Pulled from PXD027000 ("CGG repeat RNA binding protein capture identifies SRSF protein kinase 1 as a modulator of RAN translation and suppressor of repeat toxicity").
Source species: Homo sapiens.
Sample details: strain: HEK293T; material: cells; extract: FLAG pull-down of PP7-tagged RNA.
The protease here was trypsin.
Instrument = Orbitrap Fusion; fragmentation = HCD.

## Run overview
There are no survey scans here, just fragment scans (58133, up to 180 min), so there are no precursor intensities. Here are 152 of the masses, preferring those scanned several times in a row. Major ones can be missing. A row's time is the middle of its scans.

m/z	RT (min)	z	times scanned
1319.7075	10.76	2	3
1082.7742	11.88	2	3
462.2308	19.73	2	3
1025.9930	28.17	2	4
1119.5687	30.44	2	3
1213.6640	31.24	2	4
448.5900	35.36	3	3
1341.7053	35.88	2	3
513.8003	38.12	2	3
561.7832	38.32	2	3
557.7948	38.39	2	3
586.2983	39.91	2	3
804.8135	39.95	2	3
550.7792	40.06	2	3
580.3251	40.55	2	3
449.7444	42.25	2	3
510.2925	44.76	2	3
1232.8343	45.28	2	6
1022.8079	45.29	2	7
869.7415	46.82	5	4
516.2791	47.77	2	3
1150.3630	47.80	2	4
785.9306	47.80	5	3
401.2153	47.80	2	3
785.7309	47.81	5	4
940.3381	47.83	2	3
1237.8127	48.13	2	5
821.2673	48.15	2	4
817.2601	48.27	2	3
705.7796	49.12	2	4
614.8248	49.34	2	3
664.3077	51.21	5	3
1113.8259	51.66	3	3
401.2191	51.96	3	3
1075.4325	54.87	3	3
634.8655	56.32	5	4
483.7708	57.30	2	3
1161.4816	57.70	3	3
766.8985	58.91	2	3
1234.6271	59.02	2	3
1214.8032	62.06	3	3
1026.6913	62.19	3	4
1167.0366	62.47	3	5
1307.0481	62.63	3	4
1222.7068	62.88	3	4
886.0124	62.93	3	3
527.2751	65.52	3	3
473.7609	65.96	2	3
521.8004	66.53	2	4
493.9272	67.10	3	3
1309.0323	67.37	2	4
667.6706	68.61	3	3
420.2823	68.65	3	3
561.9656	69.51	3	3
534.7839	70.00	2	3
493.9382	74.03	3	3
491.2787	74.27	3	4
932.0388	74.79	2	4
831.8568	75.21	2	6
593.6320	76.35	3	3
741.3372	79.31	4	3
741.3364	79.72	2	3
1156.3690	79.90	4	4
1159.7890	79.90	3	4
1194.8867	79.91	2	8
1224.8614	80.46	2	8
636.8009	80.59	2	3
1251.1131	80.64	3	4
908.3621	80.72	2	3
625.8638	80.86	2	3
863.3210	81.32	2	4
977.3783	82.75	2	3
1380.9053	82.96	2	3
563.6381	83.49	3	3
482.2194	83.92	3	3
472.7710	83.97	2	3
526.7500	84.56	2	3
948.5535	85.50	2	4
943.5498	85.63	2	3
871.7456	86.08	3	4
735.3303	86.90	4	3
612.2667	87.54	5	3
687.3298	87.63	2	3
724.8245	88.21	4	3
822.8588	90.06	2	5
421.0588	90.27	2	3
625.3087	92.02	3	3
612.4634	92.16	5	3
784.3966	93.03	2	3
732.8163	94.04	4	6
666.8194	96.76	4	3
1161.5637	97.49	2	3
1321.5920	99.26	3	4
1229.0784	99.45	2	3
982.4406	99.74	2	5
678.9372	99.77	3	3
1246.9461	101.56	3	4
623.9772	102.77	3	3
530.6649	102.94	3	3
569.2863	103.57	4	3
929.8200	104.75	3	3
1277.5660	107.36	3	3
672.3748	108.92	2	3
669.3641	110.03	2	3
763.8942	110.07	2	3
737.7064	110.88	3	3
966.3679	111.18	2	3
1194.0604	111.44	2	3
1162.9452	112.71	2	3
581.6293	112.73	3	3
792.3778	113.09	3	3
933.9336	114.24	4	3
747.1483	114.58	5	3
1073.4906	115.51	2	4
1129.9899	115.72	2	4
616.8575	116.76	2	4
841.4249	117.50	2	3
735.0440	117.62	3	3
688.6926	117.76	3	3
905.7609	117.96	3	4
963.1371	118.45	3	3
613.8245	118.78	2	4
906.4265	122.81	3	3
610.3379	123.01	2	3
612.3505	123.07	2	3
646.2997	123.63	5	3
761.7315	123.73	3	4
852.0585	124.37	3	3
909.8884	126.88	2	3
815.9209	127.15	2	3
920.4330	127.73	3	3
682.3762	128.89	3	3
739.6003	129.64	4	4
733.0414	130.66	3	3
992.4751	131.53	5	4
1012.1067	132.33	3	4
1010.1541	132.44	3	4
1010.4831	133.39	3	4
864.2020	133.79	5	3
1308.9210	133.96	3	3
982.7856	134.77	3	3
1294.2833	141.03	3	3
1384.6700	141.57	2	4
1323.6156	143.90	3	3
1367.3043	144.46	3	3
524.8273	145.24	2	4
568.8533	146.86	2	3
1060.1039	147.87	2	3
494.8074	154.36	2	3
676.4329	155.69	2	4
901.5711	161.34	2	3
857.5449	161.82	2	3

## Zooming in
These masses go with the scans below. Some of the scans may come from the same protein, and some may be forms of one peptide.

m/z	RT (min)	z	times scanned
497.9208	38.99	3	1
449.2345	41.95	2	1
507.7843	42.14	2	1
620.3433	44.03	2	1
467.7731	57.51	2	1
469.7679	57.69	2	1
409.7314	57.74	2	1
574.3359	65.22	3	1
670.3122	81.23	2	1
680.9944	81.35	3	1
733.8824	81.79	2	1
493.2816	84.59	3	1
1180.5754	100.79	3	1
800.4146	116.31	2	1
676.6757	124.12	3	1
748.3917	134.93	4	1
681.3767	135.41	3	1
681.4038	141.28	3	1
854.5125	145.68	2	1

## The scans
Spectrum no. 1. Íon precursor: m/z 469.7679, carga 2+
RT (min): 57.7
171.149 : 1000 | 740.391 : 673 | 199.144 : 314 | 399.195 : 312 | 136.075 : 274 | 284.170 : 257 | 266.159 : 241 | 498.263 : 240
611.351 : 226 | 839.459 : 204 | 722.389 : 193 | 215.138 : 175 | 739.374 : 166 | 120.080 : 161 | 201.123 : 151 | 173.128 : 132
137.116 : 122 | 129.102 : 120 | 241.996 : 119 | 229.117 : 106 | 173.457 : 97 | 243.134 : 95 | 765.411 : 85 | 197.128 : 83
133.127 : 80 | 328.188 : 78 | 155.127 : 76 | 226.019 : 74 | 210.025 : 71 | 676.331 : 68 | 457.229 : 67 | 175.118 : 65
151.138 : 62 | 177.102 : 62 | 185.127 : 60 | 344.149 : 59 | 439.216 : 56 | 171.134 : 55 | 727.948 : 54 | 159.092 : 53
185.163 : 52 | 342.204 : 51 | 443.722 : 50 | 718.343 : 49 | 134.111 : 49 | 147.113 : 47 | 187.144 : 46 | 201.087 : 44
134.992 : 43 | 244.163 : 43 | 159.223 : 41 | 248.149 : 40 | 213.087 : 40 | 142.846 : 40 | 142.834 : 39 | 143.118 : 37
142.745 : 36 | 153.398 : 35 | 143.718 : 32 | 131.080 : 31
Candidates:
#1 VVEIVDEK[Label:13C(6)15N(2)] | almost certain, 99%
From: La-related protein 1 (LARP1, Q6PKG0)
What each peak is: 137.116 is y1-H2O, 155.127 is y1, 171.149 is a2, 199.144 is b2, 201.123 is VE-CO internal, 215.138 is EI-CO internal, 229.117 is VE internal, 243.134 is EI internal, 266.159 is y2-H2O, 284.170 is y2, 328.188 is b3, 342.204 is VEI internal, 399.195 is y3, 457.229 is EIVD internal, 498.263 is y4, 611.351 is y5, 740.391 is y6, 839.459 is y7

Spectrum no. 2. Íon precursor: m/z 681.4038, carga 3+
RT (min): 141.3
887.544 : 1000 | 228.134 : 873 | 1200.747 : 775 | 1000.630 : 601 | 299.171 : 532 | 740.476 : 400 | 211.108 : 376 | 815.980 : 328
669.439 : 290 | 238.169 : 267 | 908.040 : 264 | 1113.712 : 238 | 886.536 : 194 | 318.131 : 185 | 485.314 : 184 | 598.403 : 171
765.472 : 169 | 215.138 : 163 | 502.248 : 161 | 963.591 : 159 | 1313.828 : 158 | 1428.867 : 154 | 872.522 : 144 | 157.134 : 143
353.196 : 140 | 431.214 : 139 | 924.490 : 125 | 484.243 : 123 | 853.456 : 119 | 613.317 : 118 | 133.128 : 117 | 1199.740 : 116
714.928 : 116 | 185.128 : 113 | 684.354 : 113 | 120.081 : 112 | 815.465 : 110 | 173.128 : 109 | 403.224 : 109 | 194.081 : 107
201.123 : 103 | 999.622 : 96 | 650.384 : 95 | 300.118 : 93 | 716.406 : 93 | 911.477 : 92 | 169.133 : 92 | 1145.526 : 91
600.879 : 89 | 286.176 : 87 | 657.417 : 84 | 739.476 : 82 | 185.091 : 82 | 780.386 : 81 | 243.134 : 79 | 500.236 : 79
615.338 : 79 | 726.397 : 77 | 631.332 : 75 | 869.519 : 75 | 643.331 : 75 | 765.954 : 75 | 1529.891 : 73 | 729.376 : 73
Candidates:
#1 VQALTTDISLIFAALK[Label:2H(4)]DSK[Label:2H(4)] | almost certain, 99%
From: La-related protein 1 (LARP1, Q6PKG0)
What each peak is: 120.081 is imm. F, 133.128 is y1-H2O, 157.134 is AL-CO internal, 173.128 is IS-CO internal, 185.128 is AL internal, 201.123 is IS internal, 211.108 is b2-NH3, 215.138 is LT internal, 228.134 is b2, 238.169 is y2, 286.176 is ALT internal, 299.171 is b3, 300.118 is TTD-H2O internal, 318.131 is TTD internal, 353.196 is y3, 431.214 is LTTD internal, 485.314 is y4, 598.403 is y5, 600.879 is y11 2+, 657.417 is y12 2+, 669.439 is y6, 714.928 is y13 2+, 729.376 is b7, 740.476 is y7, 815.980 is y15 2+, 872.522 is y16 2+, 887.544 is y8, 908.040 is y17 2+, 911.477 is b9-H2O, 1000.630 is y9, 1113.712 is y10, 1200.747 is y11, 1313.828 is y12, 1428.867 is y13, 1529.891 is y14

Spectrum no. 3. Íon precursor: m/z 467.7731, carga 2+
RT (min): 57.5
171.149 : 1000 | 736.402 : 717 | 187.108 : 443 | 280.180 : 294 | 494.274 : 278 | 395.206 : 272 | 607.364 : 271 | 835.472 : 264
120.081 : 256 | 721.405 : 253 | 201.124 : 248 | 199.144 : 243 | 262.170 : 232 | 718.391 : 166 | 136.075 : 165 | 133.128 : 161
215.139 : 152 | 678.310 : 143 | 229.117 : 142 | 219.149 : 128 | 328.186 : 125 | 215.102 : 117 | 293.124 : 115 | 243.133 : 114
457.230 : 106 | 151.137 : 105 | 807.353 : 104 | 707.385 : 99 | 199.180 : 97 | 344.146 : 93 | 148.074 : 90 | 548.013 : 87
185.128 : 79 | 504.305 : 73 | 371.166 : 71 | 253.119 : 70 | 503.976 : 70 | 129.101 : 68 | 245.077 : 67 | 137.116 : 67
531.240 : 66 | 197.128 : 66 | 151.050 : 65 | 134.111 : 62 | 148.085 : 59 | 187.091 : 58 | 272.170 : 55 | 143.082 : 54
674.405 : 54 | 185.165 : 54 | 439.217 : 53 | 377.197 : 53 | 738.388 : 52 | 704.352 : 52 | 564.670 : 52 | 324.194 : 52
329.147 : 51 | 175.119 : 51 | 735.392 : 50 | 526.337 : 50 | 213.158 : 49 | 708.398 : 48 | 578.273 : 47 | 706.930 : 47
Against scan 1, the neutral mass is about 3.99 Da lighter. Recurring here: that scan's b2 and b3. Moved by the same mass: scan 1's y1 to 151.137, y2 to 280.180, y3 to 395.206, y4 to 494.274, y5 to 607.364.
Candidates:
#1 VVEIVDEK[Label:2H(4)] | almost certain, 99%
From: La-related protein 1 (LARP1, Q6PKG0)
What each peak is: 133.128 is y1-H2O, 134.111 is y1-NH3, 151.137 is y1, 171.149 is a2, 185.165 is IV-CO internal, 187.108 is VD-CO internal, 199.144 is b2, 201.124 is VE-CO internal, 213.158 is IV internal, 215.102 is VD internal, 215.139 is EI-CO internal, 229.117 is VE internal, 243.133 is EI internal, 245.077 is DE internal, 262.170 is y2-H2O, 280.180 is y2, 328.186 is b3, 344.146 is VDE internal, 377.197 is y3-H2O, 395.206 is y3, 457.230 is EIVD internal, 494.274 is y4, 607.364 is y5, 718.391 is y6-H2O, 736.402 is y6, 835.472 is y7

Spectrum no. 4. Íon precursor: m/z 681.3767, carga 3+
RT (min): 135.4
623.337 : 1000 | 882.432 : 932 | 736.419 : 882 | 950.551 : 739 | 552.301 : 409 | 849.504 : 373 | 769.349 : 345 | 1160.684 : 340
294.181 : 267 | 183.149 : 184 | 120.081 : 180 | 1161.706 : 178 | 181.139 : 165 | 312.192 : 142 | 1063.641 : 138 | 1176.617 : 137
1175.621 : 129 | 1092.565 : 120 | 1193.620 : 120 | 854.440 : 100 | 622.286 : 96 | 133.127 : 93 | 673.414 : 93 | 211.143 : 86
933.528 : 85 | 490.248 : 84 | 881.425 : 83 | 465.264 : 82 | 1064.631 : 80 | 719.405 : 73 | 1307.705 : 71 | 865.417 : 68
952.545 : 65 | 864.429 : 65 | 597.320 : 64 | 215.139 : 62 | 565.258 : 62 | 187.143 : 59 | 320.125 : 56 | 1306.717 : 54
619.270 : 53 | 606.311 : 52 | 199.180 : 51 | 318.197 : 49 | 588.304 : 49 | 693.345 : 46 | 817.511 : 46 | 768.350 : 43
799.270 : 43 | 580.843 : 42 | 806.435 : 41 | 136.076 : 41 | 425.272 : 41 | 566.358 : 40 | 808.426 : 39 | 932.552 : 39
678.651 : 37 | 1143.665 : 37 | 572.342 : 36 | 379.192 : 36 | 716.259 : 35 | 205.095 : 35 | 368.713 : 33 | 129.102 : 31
Candidates:
#1 K[Label:2H(4)]MDADGFLPITLIASFHR[Label:13C(6)] | almost certain, 99%
From: La-related protein 1 (LARP1, Q6PKG0)
What each peak is: 120.081 is imm. F, 181.139 is y1, 183.149 is LP-CO internal, 187.143 is IT-CO internal, 205.095 is GF internal, 211.143 is LP internal, 215.139 is IT internal, 294.181 is PIT-H2O internal, 312.192 is PIT internal, 318.197 is y2, 320.125 is DGF internal, 368.713 is y6 2+, 379.192 is b3, 425.272 is LPIT internal, 465.264 is y3, 490.248 is b9 2+, 552.301 is y4, 565.258 is b5, 572.342 is y10-NH3 2+, 580.843 is y10 2+, 588.304 is b11-H2O 2+, 597.320 is b11 2+, 606.311 is y5-NH3, 622.286 is b6, 623.337 is y5, 719.405 is y6-NH3, 736.419 is y6, 769.349 is b7, 849.504 is y7, 854.440 is b16-NH3 2+, 864.429 is b8-H2O, 865.417 is b8-NH3, 882.432 is b8, 932.552 is y8-H2O, 933.528 is y8-NH3, 950.551 is y8, 1063.641 is y9, 1092.565 is b10, 1143.665 is y10-NH3, 1160.684 is y10, 1175.621 is b11-H2O, 1176.617 is b11-H2O isotope, 1193.620 is b11, 1306.717 is b12

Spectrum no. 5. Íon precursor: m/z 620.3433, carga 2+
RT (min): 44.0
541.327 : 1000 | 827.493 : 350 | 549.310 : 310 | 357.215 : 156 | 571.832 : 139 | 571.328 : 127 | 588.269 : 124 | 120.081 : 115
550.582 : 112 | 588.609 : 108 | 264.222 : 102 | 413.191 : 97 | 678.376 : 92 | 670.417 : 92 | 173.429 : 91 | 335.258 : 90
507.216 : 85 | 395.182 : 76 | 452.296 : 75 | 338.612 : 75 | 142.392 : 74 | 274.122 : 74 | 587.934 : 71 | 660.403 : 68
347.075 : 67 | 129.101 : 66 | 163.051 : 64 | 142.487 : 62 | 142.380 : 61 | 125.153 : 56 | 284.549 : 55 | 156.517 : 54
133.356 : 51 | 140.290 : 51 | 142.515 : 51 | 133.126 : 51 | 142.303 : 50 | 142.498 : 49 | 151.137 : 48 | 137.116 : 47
Candidates:
#1 FQHPSHELLK[Label:2H(4)] | about even, 40%
From: La-related protein 1 (LARP1, Q6PKG0) (or a close relative), if the peptide is right
What each peak is: 120.081 is imm. F, 133.126 is y1-H2O, 151.137 is y1, 264.222 is y2, 357.215 is y6-NH3 2+, 395.182 is b3-H2O, 413.191 is b3, 827.493 is y7

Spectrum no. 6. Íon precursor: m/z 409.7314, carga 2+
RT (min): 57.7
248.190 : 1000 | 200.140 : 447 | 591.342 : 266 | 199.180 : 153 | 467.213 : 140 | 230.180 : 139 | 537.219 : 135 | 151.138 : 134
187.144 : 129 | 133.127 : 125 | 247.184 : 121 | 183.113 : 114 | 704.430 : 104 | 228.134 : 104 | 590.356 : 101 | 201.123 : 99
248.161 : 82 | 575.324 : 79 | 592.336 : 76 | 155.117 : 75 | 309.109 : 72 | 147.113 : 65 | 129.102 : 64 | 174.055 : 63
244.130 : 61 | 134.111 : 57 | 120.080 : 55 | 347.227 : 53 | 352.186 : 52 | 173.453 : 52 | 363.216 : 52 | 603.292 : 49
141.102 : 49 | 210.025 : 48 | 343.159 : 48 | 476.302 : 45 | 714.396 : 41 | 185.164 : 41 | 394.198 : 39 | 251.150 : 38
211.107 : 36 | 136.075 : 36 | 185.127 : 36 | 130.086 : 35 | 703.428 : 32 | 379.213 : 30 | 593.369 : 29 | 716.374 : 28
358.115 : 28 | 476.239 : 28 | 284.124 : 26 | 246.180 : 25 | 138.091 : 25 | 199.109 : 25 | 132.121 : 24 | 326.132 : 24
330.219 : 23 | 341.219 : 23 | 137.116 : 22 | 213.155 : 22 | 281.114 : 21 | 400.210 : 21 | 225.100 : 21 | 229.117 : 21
Candidates:
#1 NLDIDPK[Label:2H(4)] | almost certain, 99%
From: La-related protein 1 (LARP1, Q6PKG0)
What each peak is: 133.127 is y1-H2O, 134.111 is y1-NH3, 151.138 is y1, 200.140 is a2, 211.107 is b2-NH3, 228.134 is b2, 230.180 is y2-H2O, 248.190 is y2, 326.132 is b3-NH3, 343.159 is b3, 363.216 is y3, 476.302 is y4

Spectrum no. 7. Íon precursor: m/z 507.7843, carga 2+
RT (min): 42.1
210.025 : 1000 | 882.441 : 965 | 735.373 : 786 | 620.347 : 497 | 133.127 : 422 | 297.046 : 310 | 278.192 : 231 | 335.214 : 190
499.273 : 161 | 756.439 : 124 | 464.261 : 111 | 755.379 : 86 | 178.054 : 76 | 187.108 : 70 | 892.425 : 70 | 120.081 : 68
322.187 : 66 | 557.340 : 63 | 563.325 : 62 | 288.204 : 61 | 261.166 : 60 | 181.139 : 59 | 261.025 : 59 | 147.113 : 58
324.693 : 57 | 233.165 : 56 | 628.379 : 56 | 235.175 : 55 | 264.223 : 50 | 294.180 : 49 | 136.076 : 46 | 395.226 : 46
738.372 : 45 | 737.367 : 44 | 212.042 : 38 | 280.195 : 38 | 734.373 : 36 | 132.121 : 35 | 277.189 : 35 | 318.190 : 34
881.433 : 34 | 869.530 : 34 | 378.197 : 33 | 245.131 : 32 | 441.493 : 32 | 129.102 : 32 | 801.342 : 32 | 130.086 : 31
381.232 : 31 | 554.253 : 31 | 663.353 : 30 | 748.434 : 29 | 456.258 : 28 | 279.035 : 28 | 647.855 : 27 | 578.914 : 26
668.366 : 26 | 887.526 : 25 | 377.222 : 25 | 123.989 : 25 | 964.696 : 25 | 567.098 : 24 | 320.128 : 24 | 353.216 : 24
Candidates:
#1 K[Label:2H(4)]FDGVEGPR[Label:13C(6)] | almost certain, 99%
From: La-related protein 1 (LARP1, Q6PKG0)
What each peak is: 120.081 is imm. F, 181.139 is y1, 261.166 is y2-NH3, 278.192 is y2, 280.195 is b2, 318.190 is y3-NH3, 335.214 is y3, 378.197 is b3-NH3, 395.226 is b3, 499.273 is precursor-NH3 2+, 563.325 is y5, 620.347 is y6, 735.373 is y7, 882.441 is y8

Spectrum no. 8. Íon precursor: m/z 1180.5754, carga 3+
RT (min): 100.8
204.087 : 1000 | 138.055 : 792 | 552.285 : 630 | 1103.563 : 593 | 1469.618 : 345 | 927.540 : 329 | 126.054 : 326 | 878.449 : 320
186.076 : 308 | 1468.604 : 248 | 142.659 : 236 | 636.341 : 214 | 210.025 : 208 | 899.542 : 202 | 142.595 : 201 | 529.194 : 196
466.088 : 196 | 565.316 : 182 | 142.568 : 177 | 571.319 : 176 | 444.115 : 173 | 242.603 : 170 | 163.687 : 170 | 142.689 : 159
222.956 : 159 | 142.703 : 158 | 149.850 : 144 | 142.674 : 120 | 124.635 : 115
Candidates:
#1 ESPR[Label:13C(6)]PLQLPGAEGPAISDGEEGGGEPGAGGGAAGAAGAGR[Label:13C(6)] | about even, 60%
From: La-related protein 1 (LARP1, Q6PKG0), if the peptide is right
What each peak is: 552.285 is y15 2+, 565.316 is y7, 636.341 is y8, 878.449 is y12, 899.542 is a8, 927.540 is b8, 1103.563 is y15

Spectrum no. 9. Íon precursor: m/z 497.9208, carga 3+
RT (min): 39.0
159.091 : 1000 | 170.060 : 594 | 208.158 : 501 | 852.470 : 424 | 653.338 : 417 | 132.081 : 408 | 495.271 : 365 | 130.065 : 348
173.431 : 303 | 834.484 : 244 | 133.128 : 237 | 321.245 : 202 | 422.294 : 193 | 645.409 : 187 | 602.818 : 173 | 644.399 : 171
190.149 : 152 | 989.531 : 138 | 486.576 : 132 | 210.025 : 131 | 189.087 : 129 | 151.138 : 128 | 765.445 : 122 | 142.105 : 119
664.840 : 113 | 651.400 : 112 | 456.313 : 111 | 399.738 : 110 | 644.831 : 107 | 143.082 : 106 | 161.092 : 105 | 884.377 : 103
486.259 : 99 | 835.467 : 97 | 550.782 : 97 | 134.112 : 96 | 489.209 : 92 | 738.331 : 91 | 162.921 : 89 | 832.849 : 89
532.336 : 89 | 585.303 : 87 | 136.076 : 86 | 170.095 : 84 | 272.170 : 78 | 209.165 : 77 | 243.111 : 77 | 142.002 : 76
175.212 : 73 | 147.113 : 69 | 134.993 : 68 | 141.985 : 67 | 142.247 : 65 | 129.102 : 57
Candidates:
#1 WTSQHSNTQTLGK[Label:2H(4)] | almost certain, 99%
From: La-related protein 1 (LARP1, Q6PKG0)
What each peak is: 133.128 is y1-H2O, 134.112 is y1-NH3, 151.138 is y1, 159.091 is imm. W, 161.092 is TS-CO internal, 189.087 is TS internal, 190.149 is y2-H2O, 208.158 is y2, 321.245 is y3, 422.294 is y4, 486.259 is y9-H2O 2+, 495.271 is y9 2+, 532.336 is y5-H2O, 550.782 is y10-NH3 2+, 602.818 is y11 2+, 644.831 is y12-NH3 2+, 651.400 is y6, 653.338 is y12 2+, 765.445 is y7, 852.470 is y8, 989.531 is y9

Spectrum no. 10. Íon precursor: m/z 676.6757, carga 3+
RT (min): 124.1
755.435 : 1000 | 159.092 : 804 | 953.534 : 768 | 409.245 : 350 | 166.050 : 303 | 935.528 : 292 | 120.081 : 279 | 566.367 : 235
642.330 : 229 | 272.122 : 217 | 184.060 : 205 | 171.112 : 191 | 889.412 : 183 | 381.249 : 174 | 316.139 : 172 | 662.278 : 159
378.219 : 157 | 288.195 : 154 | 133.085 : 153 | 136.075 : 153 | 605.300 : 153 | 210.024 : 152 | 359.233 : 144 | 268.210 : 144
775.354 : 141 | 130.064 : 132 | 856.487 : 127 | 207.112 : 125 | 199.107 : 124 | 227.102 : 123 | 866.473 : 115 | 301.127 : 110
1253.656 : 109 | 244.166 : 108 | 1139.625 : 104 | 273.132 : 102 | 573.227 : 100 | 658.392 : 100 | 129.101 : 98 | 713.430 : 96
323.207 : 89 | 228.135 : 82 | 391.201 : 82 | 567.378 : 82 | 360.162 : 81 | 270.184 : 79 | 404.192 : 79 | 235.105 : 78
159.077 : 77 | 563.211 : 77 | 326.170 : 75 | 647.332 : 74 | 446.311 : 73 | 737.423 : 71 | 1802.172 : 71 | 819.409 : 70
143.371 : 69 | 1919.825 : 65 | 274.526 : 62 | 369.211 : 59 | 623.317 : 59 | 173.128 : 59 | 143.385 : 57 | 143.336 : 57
Candidates:
#1 VGDFGDAINWPTPGEIAHK[Label:2H(4)] | almost certain, 99%
From: La-related protein 1 (LARP1, Q6PKG0)
What each peak is: 120.081 is imm. F, 129.101 is a2, 159.092 is imm. W, 171.112 is PT-CO internal, 199.107 is PT internal, 228.135 is IN internal, 270.184 is y2-H2O, 272.122 is b3, 273.132 is NW-CO internal, 288.195 is y2, 301.127 is NW internal, 359.233 is y3, 369.211 is y7-H2O 2+, 378.219 is y7 2+, 573.227 is b6-H2O, 605.300 is PGEIAH internal, 658.392 is y6, 662.278 is b7, 737.423 is y7-H2O, 755.435 is y7, 775.354 is b8, 856.487 is y8, 889.412 is b9, 935.528 is y9-H2O, 953.534 is y9, 1139.625 is y10, 1253.656 is y11

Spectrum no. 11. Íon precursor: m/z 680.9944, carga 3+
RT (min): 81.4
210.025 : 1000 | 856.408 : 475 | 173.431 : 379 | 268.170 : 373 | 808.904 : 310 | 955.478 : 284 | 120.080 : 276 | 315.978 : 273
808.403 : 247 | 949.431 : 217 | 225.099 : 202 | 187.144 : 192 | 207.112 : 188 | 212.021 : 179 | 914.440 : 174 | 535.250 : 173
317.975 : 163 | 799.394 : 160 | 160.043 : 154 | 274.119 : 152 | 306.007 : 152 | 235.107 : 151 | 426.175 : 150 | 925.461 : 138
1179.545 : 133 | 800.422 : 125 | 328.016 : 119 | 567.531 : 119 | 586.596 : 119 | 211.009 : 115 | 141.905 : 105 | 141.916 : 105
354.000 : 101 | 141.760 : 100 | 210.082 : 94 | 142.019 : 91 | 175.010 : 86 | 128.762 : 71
Candidates:
#1 HSSNPPLESHVGWVMDSR[Label:13C(6)] | highly likely, 90%
From: La-related protein 1 (LARP1, Q6PKG0)
What each peak is: 225.099 is b2, 268.170 is y2, 426.175 is b4, 799.394 is y6, 808.403 is y14 2+, 808.904 is y14 2+ isotope, 856.408 is y7, 949.431 is b9, 955.478 is y8, 1179.545 is y10

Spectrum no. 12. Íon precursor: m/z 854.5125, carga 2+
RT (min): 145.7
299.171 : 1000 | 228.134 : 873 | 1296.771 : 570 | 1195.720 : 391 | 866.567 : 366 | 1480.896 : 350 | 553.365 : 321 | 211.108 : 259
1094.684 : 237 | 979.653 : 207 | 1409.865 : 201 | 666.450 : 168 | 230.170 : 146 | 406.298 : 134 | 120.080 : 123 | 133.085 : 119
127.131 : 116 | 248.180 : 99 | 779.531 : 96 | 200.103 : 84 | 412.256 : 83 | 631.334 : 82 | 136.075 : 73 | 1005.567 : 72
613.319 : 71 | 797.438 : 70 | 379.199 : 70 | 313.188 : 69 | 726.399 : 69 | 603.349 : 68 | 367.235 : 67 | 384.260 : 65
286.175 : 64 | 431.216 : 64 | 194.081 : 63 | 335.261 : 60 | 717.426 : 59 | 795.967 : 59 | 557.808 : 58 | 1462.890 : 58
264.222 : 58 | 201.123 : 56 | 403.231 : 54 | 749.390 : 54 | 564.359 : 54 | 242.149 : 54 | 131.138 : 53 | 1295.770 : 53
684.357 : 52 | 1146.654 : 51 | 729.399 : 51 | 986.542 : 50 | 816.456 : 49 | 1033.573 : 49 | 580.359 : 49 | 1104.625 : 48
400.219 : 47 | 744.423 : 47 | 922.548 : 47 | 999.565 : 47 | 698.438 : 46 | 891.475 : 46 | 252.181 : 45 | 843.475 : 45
Against scan 2, this peptide measures about 334.18 Da lighter. The peaks in common include that scan's b2 and b3. Shifted by that mass: scan 2's y5 to 264.222 (y2 here), y6 to 335.261 (y3 here), y7 to 406.298 (y4 here), y8 to 553.365 (y5 here), y9 to 666.450 (y6 here).
Candidates:
#1 VQALTTDISLIFAALK[Label:2H(4)] | almost certain, 99%
From: La-related protein 1 (LARP1, Q6PKG0)
What each peak is: 120.080 is imm. F, 200.103 is QA internal, 201.123 is IS internal, 211.108 is b2-NH3, 228.134 is b2, 264.222 is y2, 286.175 is ALT internal, 299.171 is b3, 313.188 is QAL internal, 335.261 is y3, 384.260 is a4, 406.298 is y4, 412.256 is b4, 431.216 is LTTD internal, 553.365 is y5, 666.450 is y6, 779.531 is y7, 795.967 is y15-H2O 2+, 866.567 is y8, 979.653 is y9, 1094.684 is y10, 1195.720 is y11, 1296.771 is y12, 1409.865 is y13, 1462.890 is y14-H2O, 1480.896 is y14

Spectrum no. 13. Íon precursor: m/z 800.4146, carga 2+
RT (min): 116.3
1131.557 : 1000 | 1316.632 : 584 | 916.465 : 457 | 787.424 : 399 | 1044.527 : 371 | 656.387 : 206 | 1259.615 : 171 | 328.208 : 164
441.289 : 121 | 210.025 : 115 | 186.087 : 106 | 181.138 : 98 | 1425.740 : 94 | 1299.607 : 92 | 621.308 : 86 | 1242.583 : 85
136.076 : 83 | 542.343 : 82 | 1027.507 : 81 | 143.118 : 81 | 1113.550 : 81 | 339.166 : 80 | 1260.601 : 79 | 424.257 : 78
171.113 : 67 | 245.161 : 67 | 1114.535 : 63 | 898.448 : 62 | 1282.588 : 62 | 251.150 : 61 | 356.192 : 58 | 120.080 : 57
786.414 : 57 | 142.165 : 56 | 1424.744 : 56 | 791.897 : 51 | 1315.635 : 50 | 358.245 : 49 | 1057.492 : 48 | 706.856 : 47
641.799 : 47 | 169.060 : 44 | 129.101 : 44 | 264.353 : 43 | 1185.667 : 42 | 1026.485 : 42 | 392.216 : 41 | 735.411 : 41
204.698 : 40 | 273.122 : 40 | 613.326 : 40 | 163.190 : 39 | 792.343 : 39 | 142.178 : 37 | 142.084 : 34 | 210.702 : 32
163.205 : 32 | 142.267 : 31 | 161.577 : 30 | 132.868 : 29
Candidates:
#1 LGIGQSQEMNTLFR[Label:13C(6)] | almost certain, 99%
From: La-related protein 1 (LARP1, Q6PKG0) (or a close relative)
What each peak is: 120.080 is imm. F, 143.118 is a2, 171.113 is b2, 181.138 is y1, 186.087 is GQ internal, 273.122 is GQS internal, 328.208 is y2, 356.192 is GIGQ internal, 441.289 is y3, 542.343 is y4, 621.308 is y10-H2O 2+, 656.387 is y5, 706.856 is y12-NH3 2+, 787.424 is y6, 791.897 is precursor-NH3 2+, 898.448 is y7-H2O, 916.465 is y7, 1027.507 is y8-NH3, 1044.527 is y8, 1113.550 is y9-H2O, 1114.535 is y9-NH3, 1131.557 is y9, 1242.583 is y10-NH3, 1259.615 is y10, 1299.607 is y11-NH3, 1316.632 is y11

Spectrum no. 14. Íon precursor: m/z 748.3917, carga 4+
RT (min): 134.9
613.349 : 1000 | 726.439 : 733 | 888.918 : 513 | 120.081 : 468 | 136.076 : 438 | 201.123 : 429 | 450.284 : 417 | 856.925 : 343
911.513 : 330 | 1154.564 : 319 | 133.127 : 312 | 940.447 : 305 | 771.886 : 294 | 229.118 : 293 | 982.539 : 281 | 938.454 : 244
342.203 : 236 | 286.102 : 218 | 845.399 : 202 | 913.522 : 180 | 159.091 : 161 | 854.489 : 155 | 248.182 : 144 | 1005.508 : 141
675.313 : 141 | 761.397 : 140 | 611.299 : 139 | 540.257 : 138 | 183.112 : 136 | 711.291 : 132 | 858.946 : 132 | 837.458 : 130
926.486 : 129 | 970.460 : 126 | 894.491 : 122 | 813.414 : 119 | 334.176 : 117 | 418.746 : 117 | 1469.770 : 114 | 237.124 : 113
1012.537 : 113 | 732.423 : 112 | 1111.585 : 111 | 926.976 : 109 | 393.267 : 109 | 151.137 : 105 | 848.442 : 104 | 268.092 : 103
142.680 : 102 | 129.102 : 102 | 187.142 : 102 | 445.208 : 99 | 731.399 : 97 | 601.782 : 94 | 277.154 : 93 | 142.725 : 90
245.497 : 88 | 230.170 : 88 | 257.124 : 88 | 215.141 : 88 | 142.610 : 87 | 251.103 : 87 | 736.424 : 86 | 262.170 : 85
Candidates:
#1 LDIFK[Label:2H(4)]DFQEETVK[Label:2H(4)]DYEAGQLYGLEK[Label:2H(4)] | almost certain, 99%
From: La-related protein 1 (LARP1, Q6PKG0)
What each peak is: 120.081 is imm. F, 133.127 is y1-H2O, 136.076 is imm. Y, 151.137 is y1, 201.123 is a2, 229.118 is b2, 257.124 is AGQ internal, 262.170 is y2-H2O, 277.154 is LY internal, 334.176 is LYG internal, 342.203 is b3, 393.267 is y3, 418.746 is y7-H2O 2+, 450.284 is y4, 540.257 is K[Label:2H(4)]DYE internal, 613.349 is y5, 726.439 is y6, 736.424 is b6, 761.397 is y13 2+, 837.458 is y7-NH3, 854.489 is y7, 858.946 is b14 2+, 894.491 is y8-NH3, 911.513 is y8, 982.539 is y9, 1111.585 is y10, 1469.770 is b12

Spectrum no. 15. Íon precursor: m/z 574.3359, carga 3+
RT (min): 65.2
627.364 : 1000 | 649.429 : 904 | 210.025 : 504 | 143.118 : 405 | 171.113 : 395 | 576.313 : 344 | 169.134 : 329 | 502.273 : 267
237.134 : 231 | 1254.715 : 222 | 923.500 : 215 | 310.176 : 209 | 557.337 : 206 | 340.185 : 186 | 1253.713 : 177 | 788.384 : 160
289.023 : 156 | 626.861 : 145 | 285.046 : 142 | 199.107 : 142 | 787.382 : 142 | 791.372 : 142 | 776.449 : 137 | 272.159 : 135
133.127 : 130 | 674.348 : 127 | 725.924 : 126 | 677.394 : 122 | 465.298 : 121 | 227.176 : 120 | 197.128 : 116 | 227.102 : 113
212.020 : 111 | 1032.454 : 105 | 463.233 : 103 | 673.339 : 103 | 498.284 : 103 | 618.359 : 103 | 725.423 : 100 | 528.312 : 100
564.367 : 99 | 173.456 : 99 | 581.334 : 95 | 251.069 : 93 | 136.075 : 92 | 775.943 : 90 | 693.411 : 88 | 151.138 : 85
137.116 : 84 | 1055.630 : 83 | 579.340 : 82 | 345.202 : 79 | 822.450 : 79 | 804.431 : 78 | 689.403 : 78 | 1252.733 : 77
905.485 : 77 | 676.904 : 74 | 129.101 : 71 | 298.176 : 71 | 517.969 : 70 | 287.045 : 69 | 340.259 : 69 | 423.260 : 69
Candidates:
#1 AVTPVPTK[Label:2H(4)]TEEVSNLK[Label:2H(4)] | almost certain, 99%
From: La-related protein 1 (LARP1, Q6PKG0)
What each peak is: 133.127 is y1-H2O, 143.118 is a2, 151.138 is y1, 171.113 is b2, 272.159 is b3, 298.176 is VTP internal, 465.298 is y4, 528.312 is y9 2+, 564.367 is y5, 618.359 is y11-H2O 2+, 627.364 is y11 2+, 676.904 is y12 2+, 693.411 is y6, 725.423 is y13 2+, 725.924 is y13 2+ isotope, 775.943 is y14 2+, 776.449 is y14 2+ isotope, 804.431 is y7-H2O, 822.450 is y7, 905.485 is y8-H2O, 923.500 is y8, 1055.630 is y9, 1253.713 is y11, 1254.715 is y11 isotope

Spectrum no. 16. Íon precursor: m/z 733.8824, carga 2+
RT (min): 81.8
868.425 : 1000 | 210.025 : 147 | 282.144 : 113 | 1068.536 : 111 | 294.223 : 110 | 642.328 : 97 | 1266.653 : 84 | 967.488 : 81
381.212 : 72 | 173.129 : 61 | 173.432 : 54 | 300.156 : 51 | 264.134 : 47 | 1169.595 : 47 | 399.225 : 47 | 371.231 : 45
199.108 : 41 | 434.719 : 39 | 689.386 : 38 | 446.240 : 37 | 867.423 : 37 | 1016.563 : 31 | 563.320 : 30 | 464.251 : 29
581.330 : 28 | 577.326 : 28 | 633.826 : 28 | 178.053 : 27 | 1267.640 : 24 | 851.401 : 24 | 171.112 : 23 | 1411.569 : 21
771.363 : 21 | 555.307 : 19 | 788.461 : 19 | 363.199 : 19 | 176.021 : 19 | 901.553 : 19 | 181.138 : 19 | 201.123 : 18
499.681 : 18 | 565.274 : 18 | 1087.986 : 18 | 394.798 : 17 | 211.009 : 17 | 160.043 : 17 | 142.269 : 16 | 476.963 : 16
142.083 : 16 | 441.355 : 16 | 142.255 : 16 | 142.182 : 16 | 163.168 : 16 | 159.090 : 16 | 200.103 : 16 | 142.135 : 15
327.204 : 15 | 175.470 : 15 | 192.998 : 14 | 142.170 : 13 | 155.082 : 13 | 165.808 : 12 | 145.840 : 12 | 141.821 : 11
Candidates:
#1 SLPTTVPESPNYR[Label:13C(6)] | almost certain, 99%
From: La-related protein 1 (LARP1, Q6PKG0)
What each peak is: 171.112 is PT-CO internal, 173.129 is a2, 181.138 is y1, 199.108 is PT internal, 201.123 is b2, 282.144 is PTT-H2O internal, 300.156 is PTT internal, 371.231 is a4, 381.212 is b4-H2O, 399.225 is b4, 434.719 is y7 2+, 555.307 is y4, 581.330 is b6-H2O, 633.826 is y11 2+, 642.328 is y5, 771.363 is y6, 851.401 is y7-NH3, 868.425 is y7, 967.488 is y8, 1068.536 is y9, 1169.595 is y10, 1266.653 is y11

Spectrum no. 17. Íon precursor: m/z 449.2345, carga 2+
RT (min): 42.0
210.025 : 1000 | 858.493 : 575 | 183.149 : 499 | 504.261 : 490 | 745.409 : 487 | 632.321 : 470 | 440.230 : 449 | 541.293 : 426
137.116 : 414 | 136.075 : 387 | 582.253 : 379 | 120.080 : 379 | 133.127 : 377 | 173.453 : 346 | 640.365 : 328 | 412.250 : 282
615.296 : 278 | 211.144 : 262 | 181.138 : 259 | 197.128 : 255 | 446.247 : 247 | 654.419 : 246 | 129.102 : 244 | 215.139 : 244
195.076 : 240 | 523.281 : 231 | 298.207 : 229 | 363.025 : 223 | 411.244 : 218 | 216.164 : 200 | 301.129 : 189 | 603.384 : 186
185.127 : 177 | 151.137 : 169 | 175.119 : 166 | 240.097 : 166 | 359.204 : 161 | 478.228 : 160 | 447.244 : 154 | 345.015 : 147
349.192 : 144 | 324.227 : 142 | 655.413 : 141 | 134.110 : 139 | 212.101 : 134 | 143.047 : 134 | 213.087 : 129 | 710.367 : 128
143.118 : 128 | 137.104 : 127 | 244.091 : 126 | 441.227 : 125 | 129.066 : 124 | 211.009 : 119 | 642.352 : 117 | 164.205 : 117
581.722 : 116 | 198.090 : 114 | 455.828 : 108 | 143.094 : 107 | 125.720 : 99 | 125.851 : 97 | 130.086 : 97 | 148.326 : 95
Candidates:
#1 QEVENFK[Label:2H(4)] | almost certain, 99%
From: La-related protein 1 (LARP1, Q6PKG0) (or a close relative)
What each peak is: 120.080 is imm. F, 133.127 is y1-H2O, 134.110 is y1-NH3, 151.137 is y1, 240.097 is b2-H2O, 298.207 is y2, 412.250 is y3, 440.230 is precursor-H2O 2+, 523.281 is y4-H2O, 541.293 is y4, 582.253 is b5-H2O, 640.365 is y5

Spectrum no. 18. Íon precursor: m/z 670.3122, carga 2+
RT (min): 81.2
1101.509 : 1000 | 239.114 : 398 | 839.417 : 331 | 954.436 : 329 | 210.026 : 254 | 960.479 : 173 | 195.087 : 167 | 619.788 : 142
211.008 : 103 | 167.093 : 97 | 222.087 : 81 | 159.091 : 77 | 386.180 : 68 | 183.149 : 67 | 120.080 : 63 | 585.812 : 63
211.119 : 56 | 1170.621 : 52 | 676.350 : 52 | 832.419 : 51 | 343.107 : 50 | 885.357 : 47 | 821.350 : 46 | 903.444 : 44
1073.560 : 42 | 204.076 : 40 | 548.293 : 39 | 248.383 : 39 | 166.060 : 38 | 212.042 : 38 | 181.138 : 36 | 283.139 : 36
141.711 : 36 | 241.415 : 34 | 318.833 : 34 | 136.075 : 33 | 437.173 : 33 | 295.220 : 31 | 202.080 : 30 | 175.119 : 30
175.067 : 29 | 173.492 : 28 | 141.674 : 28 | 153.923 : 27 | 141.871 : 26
Candidates:
#1 THFDYQFGYR[Label:13C(6)] | almost certain, 99%
From: La-related protein 1 (LARP1, Q6PKG0)
What each peak is: 120.080 is imm. F, 136.075 is imm. Y, 181.138 is y1, 211.119 is a2, 239.114 is b2, 386.180 is b3, 548.293 is y4, 619.788 is y9 2+, 676.350 is y5, 839.417 is y6, 954.436 is y7, 1101.509 is y8

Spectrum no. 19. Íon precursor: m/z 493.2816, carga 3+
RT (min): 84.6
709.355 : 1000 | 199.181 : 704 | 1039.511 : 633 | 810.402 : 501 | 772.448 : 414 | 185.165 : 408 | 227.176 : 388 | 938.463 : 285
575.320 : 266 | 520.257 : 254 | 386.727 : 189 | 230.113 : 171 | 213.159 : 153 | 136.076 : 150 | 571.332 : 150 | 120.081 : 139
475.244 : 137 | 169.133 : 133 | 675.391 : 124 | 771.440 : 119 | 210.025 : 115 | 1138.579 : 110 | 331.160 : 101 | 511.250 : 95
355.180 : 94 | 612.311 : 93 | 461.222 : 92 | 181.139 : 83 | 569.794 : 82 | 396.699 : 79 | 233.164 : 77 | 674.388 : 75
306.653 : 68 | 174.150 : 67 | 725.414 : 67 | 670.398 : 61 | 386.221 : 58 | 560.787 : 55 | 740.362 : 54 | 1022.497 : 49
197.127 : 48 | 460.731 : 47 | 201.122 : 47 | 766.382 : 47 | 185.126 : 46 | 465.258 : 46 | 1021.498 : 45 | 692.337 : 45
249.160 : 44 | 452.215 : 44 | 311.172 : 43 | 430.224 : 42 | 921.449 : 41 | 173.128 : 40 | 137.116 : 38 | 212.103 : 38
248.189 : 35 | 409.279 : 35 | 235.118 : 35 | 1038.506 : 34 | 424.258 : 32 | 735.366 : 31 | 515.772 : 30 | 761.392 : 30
Candidates:
#1 ILIVTQTPHYMR[Label:13C(6)] | almost certain, 99%
From: La-related protein 1 (LARP1, Q6PKG0)
What each peak is: 136.076 is imm. Y, 173.128 is VT-CO internal, 181.139 is y1, 185.165 is IV-CO internal, 199.181 is a2, 201.122 is VT internal, 212.103 is TQ-H2O internal, 213.159 is IV internal, 227.176 is b2, 230.113 is TQ internal, 235.118 is PH internal, 306.653 is y4 2+, 331.160 is TQT internal, 355.180 is y5 2+, 396.699 is y6-H2O 2+, 460.731 is y7-H2O 2+, 461.222 is y7-NH3 2+, 475.244 is y3, 511.250 is y8-H2O 2+, 520.257 is y8 2+, 560.787 is y9-H2O 2+, 569.794 is y9 2+, 575.320 is b10-NH3 2+, 692.337 is y5-NH3, 709.355 is y5, 810.402 is y6, 938.463 is y7, 1021.498 is y8-H2O, 1022.497 is y8-H2O isotope, 1039.511 is y8, 1138.579 is y9

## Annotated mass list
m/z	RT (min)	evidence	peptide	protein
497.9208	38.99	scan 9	WTSQHSNTQTLGK[Label:2H(4)]	LARP1
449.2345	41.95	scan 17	QEVENFK[Label:2H(4)]	LARP1 (or a close relative)
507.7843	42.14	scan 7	K[Label:2H(4)]FDGVEGPR[Label:13C(6)]	LARP1
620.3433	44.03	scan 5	FQHPSHELLK[Label:2H(4)] (only a guess)	LARP1 (or a close relative), if the peptide is right
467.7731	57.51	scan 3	VVEIVDEK[Label:2H(4)]	LARP1
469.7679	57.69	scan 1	VVEIVDEK[Label:13C(6)15N(2)]	LARP1
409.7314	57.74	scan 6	NLDIDPK[Label:2H(4)]	LARP1
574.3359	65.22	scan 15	AVTPVPTK[Label:2H(4)]TEEVSNLK[Label:2H(4)]	LARP1
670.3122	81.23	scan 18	THFDYQFGYR[Label:13C(6)]	LARP1
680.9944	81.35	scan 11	HSSNPPLESHVGWVMDSR[Label:13C(6)]	LARP1
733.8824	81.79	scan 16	SLPTTVPESPNYR[Label:13C(6)]	LARP1
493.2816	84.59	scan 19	ILIVTQTPHYMR[Label:13C(6)]	LARP1
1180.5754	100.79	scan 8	ESPR[Label:13C(6)]PLQLPGAEGPAISDGEEGGGEPGAGGGAAGAAGAGR[Label:13C(6)] (uncertain)	LARP1, if the peptide is right
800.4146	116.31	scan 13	LGIGQSQEMNTLFR[Label:13C(6)]	LARP1 (or a close relative)
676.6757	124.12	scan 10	VGDFGDAINWPTPGEIAHK[Label:2H(4)]	LARP1
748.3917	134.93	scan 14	LDIFK[Label:2H(4)]DFQEETVK[Label:2H(4)]DYEAGQLYGLEK[Label:2H(4)]	LARP1
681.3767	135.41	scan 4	K[Label:2H(4)]MDADGFLPITLIASFHR[Label:13C(6)]	LARP1
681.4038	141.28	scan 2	VQALTTDISLIFAALK[Label:2H(4)]DSK[Label:2H(4)]	LARP1
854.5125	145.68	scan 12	VQALTTDISLIFAALK[Label:2H(4)]	LARP1

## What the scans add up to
- Scans 1, 2, 3, 4, 6, 7, 9, 10, 11, 12, 13, 14, 15, 16, 17, 18 and 19: 16 peptides of La-related protein 1 (LARP1, Q6PKG0). These scans cover residues 167-185, 357-375, 429-473, 524-539, 643-654, 704-710, 766-778, 822-839, 904-917, 968-992, 1004-1010 and 1084-1096 of its 1096 residues. 2 of the peptides could also come from a close relative. Scans 5 and 8 may belong here too.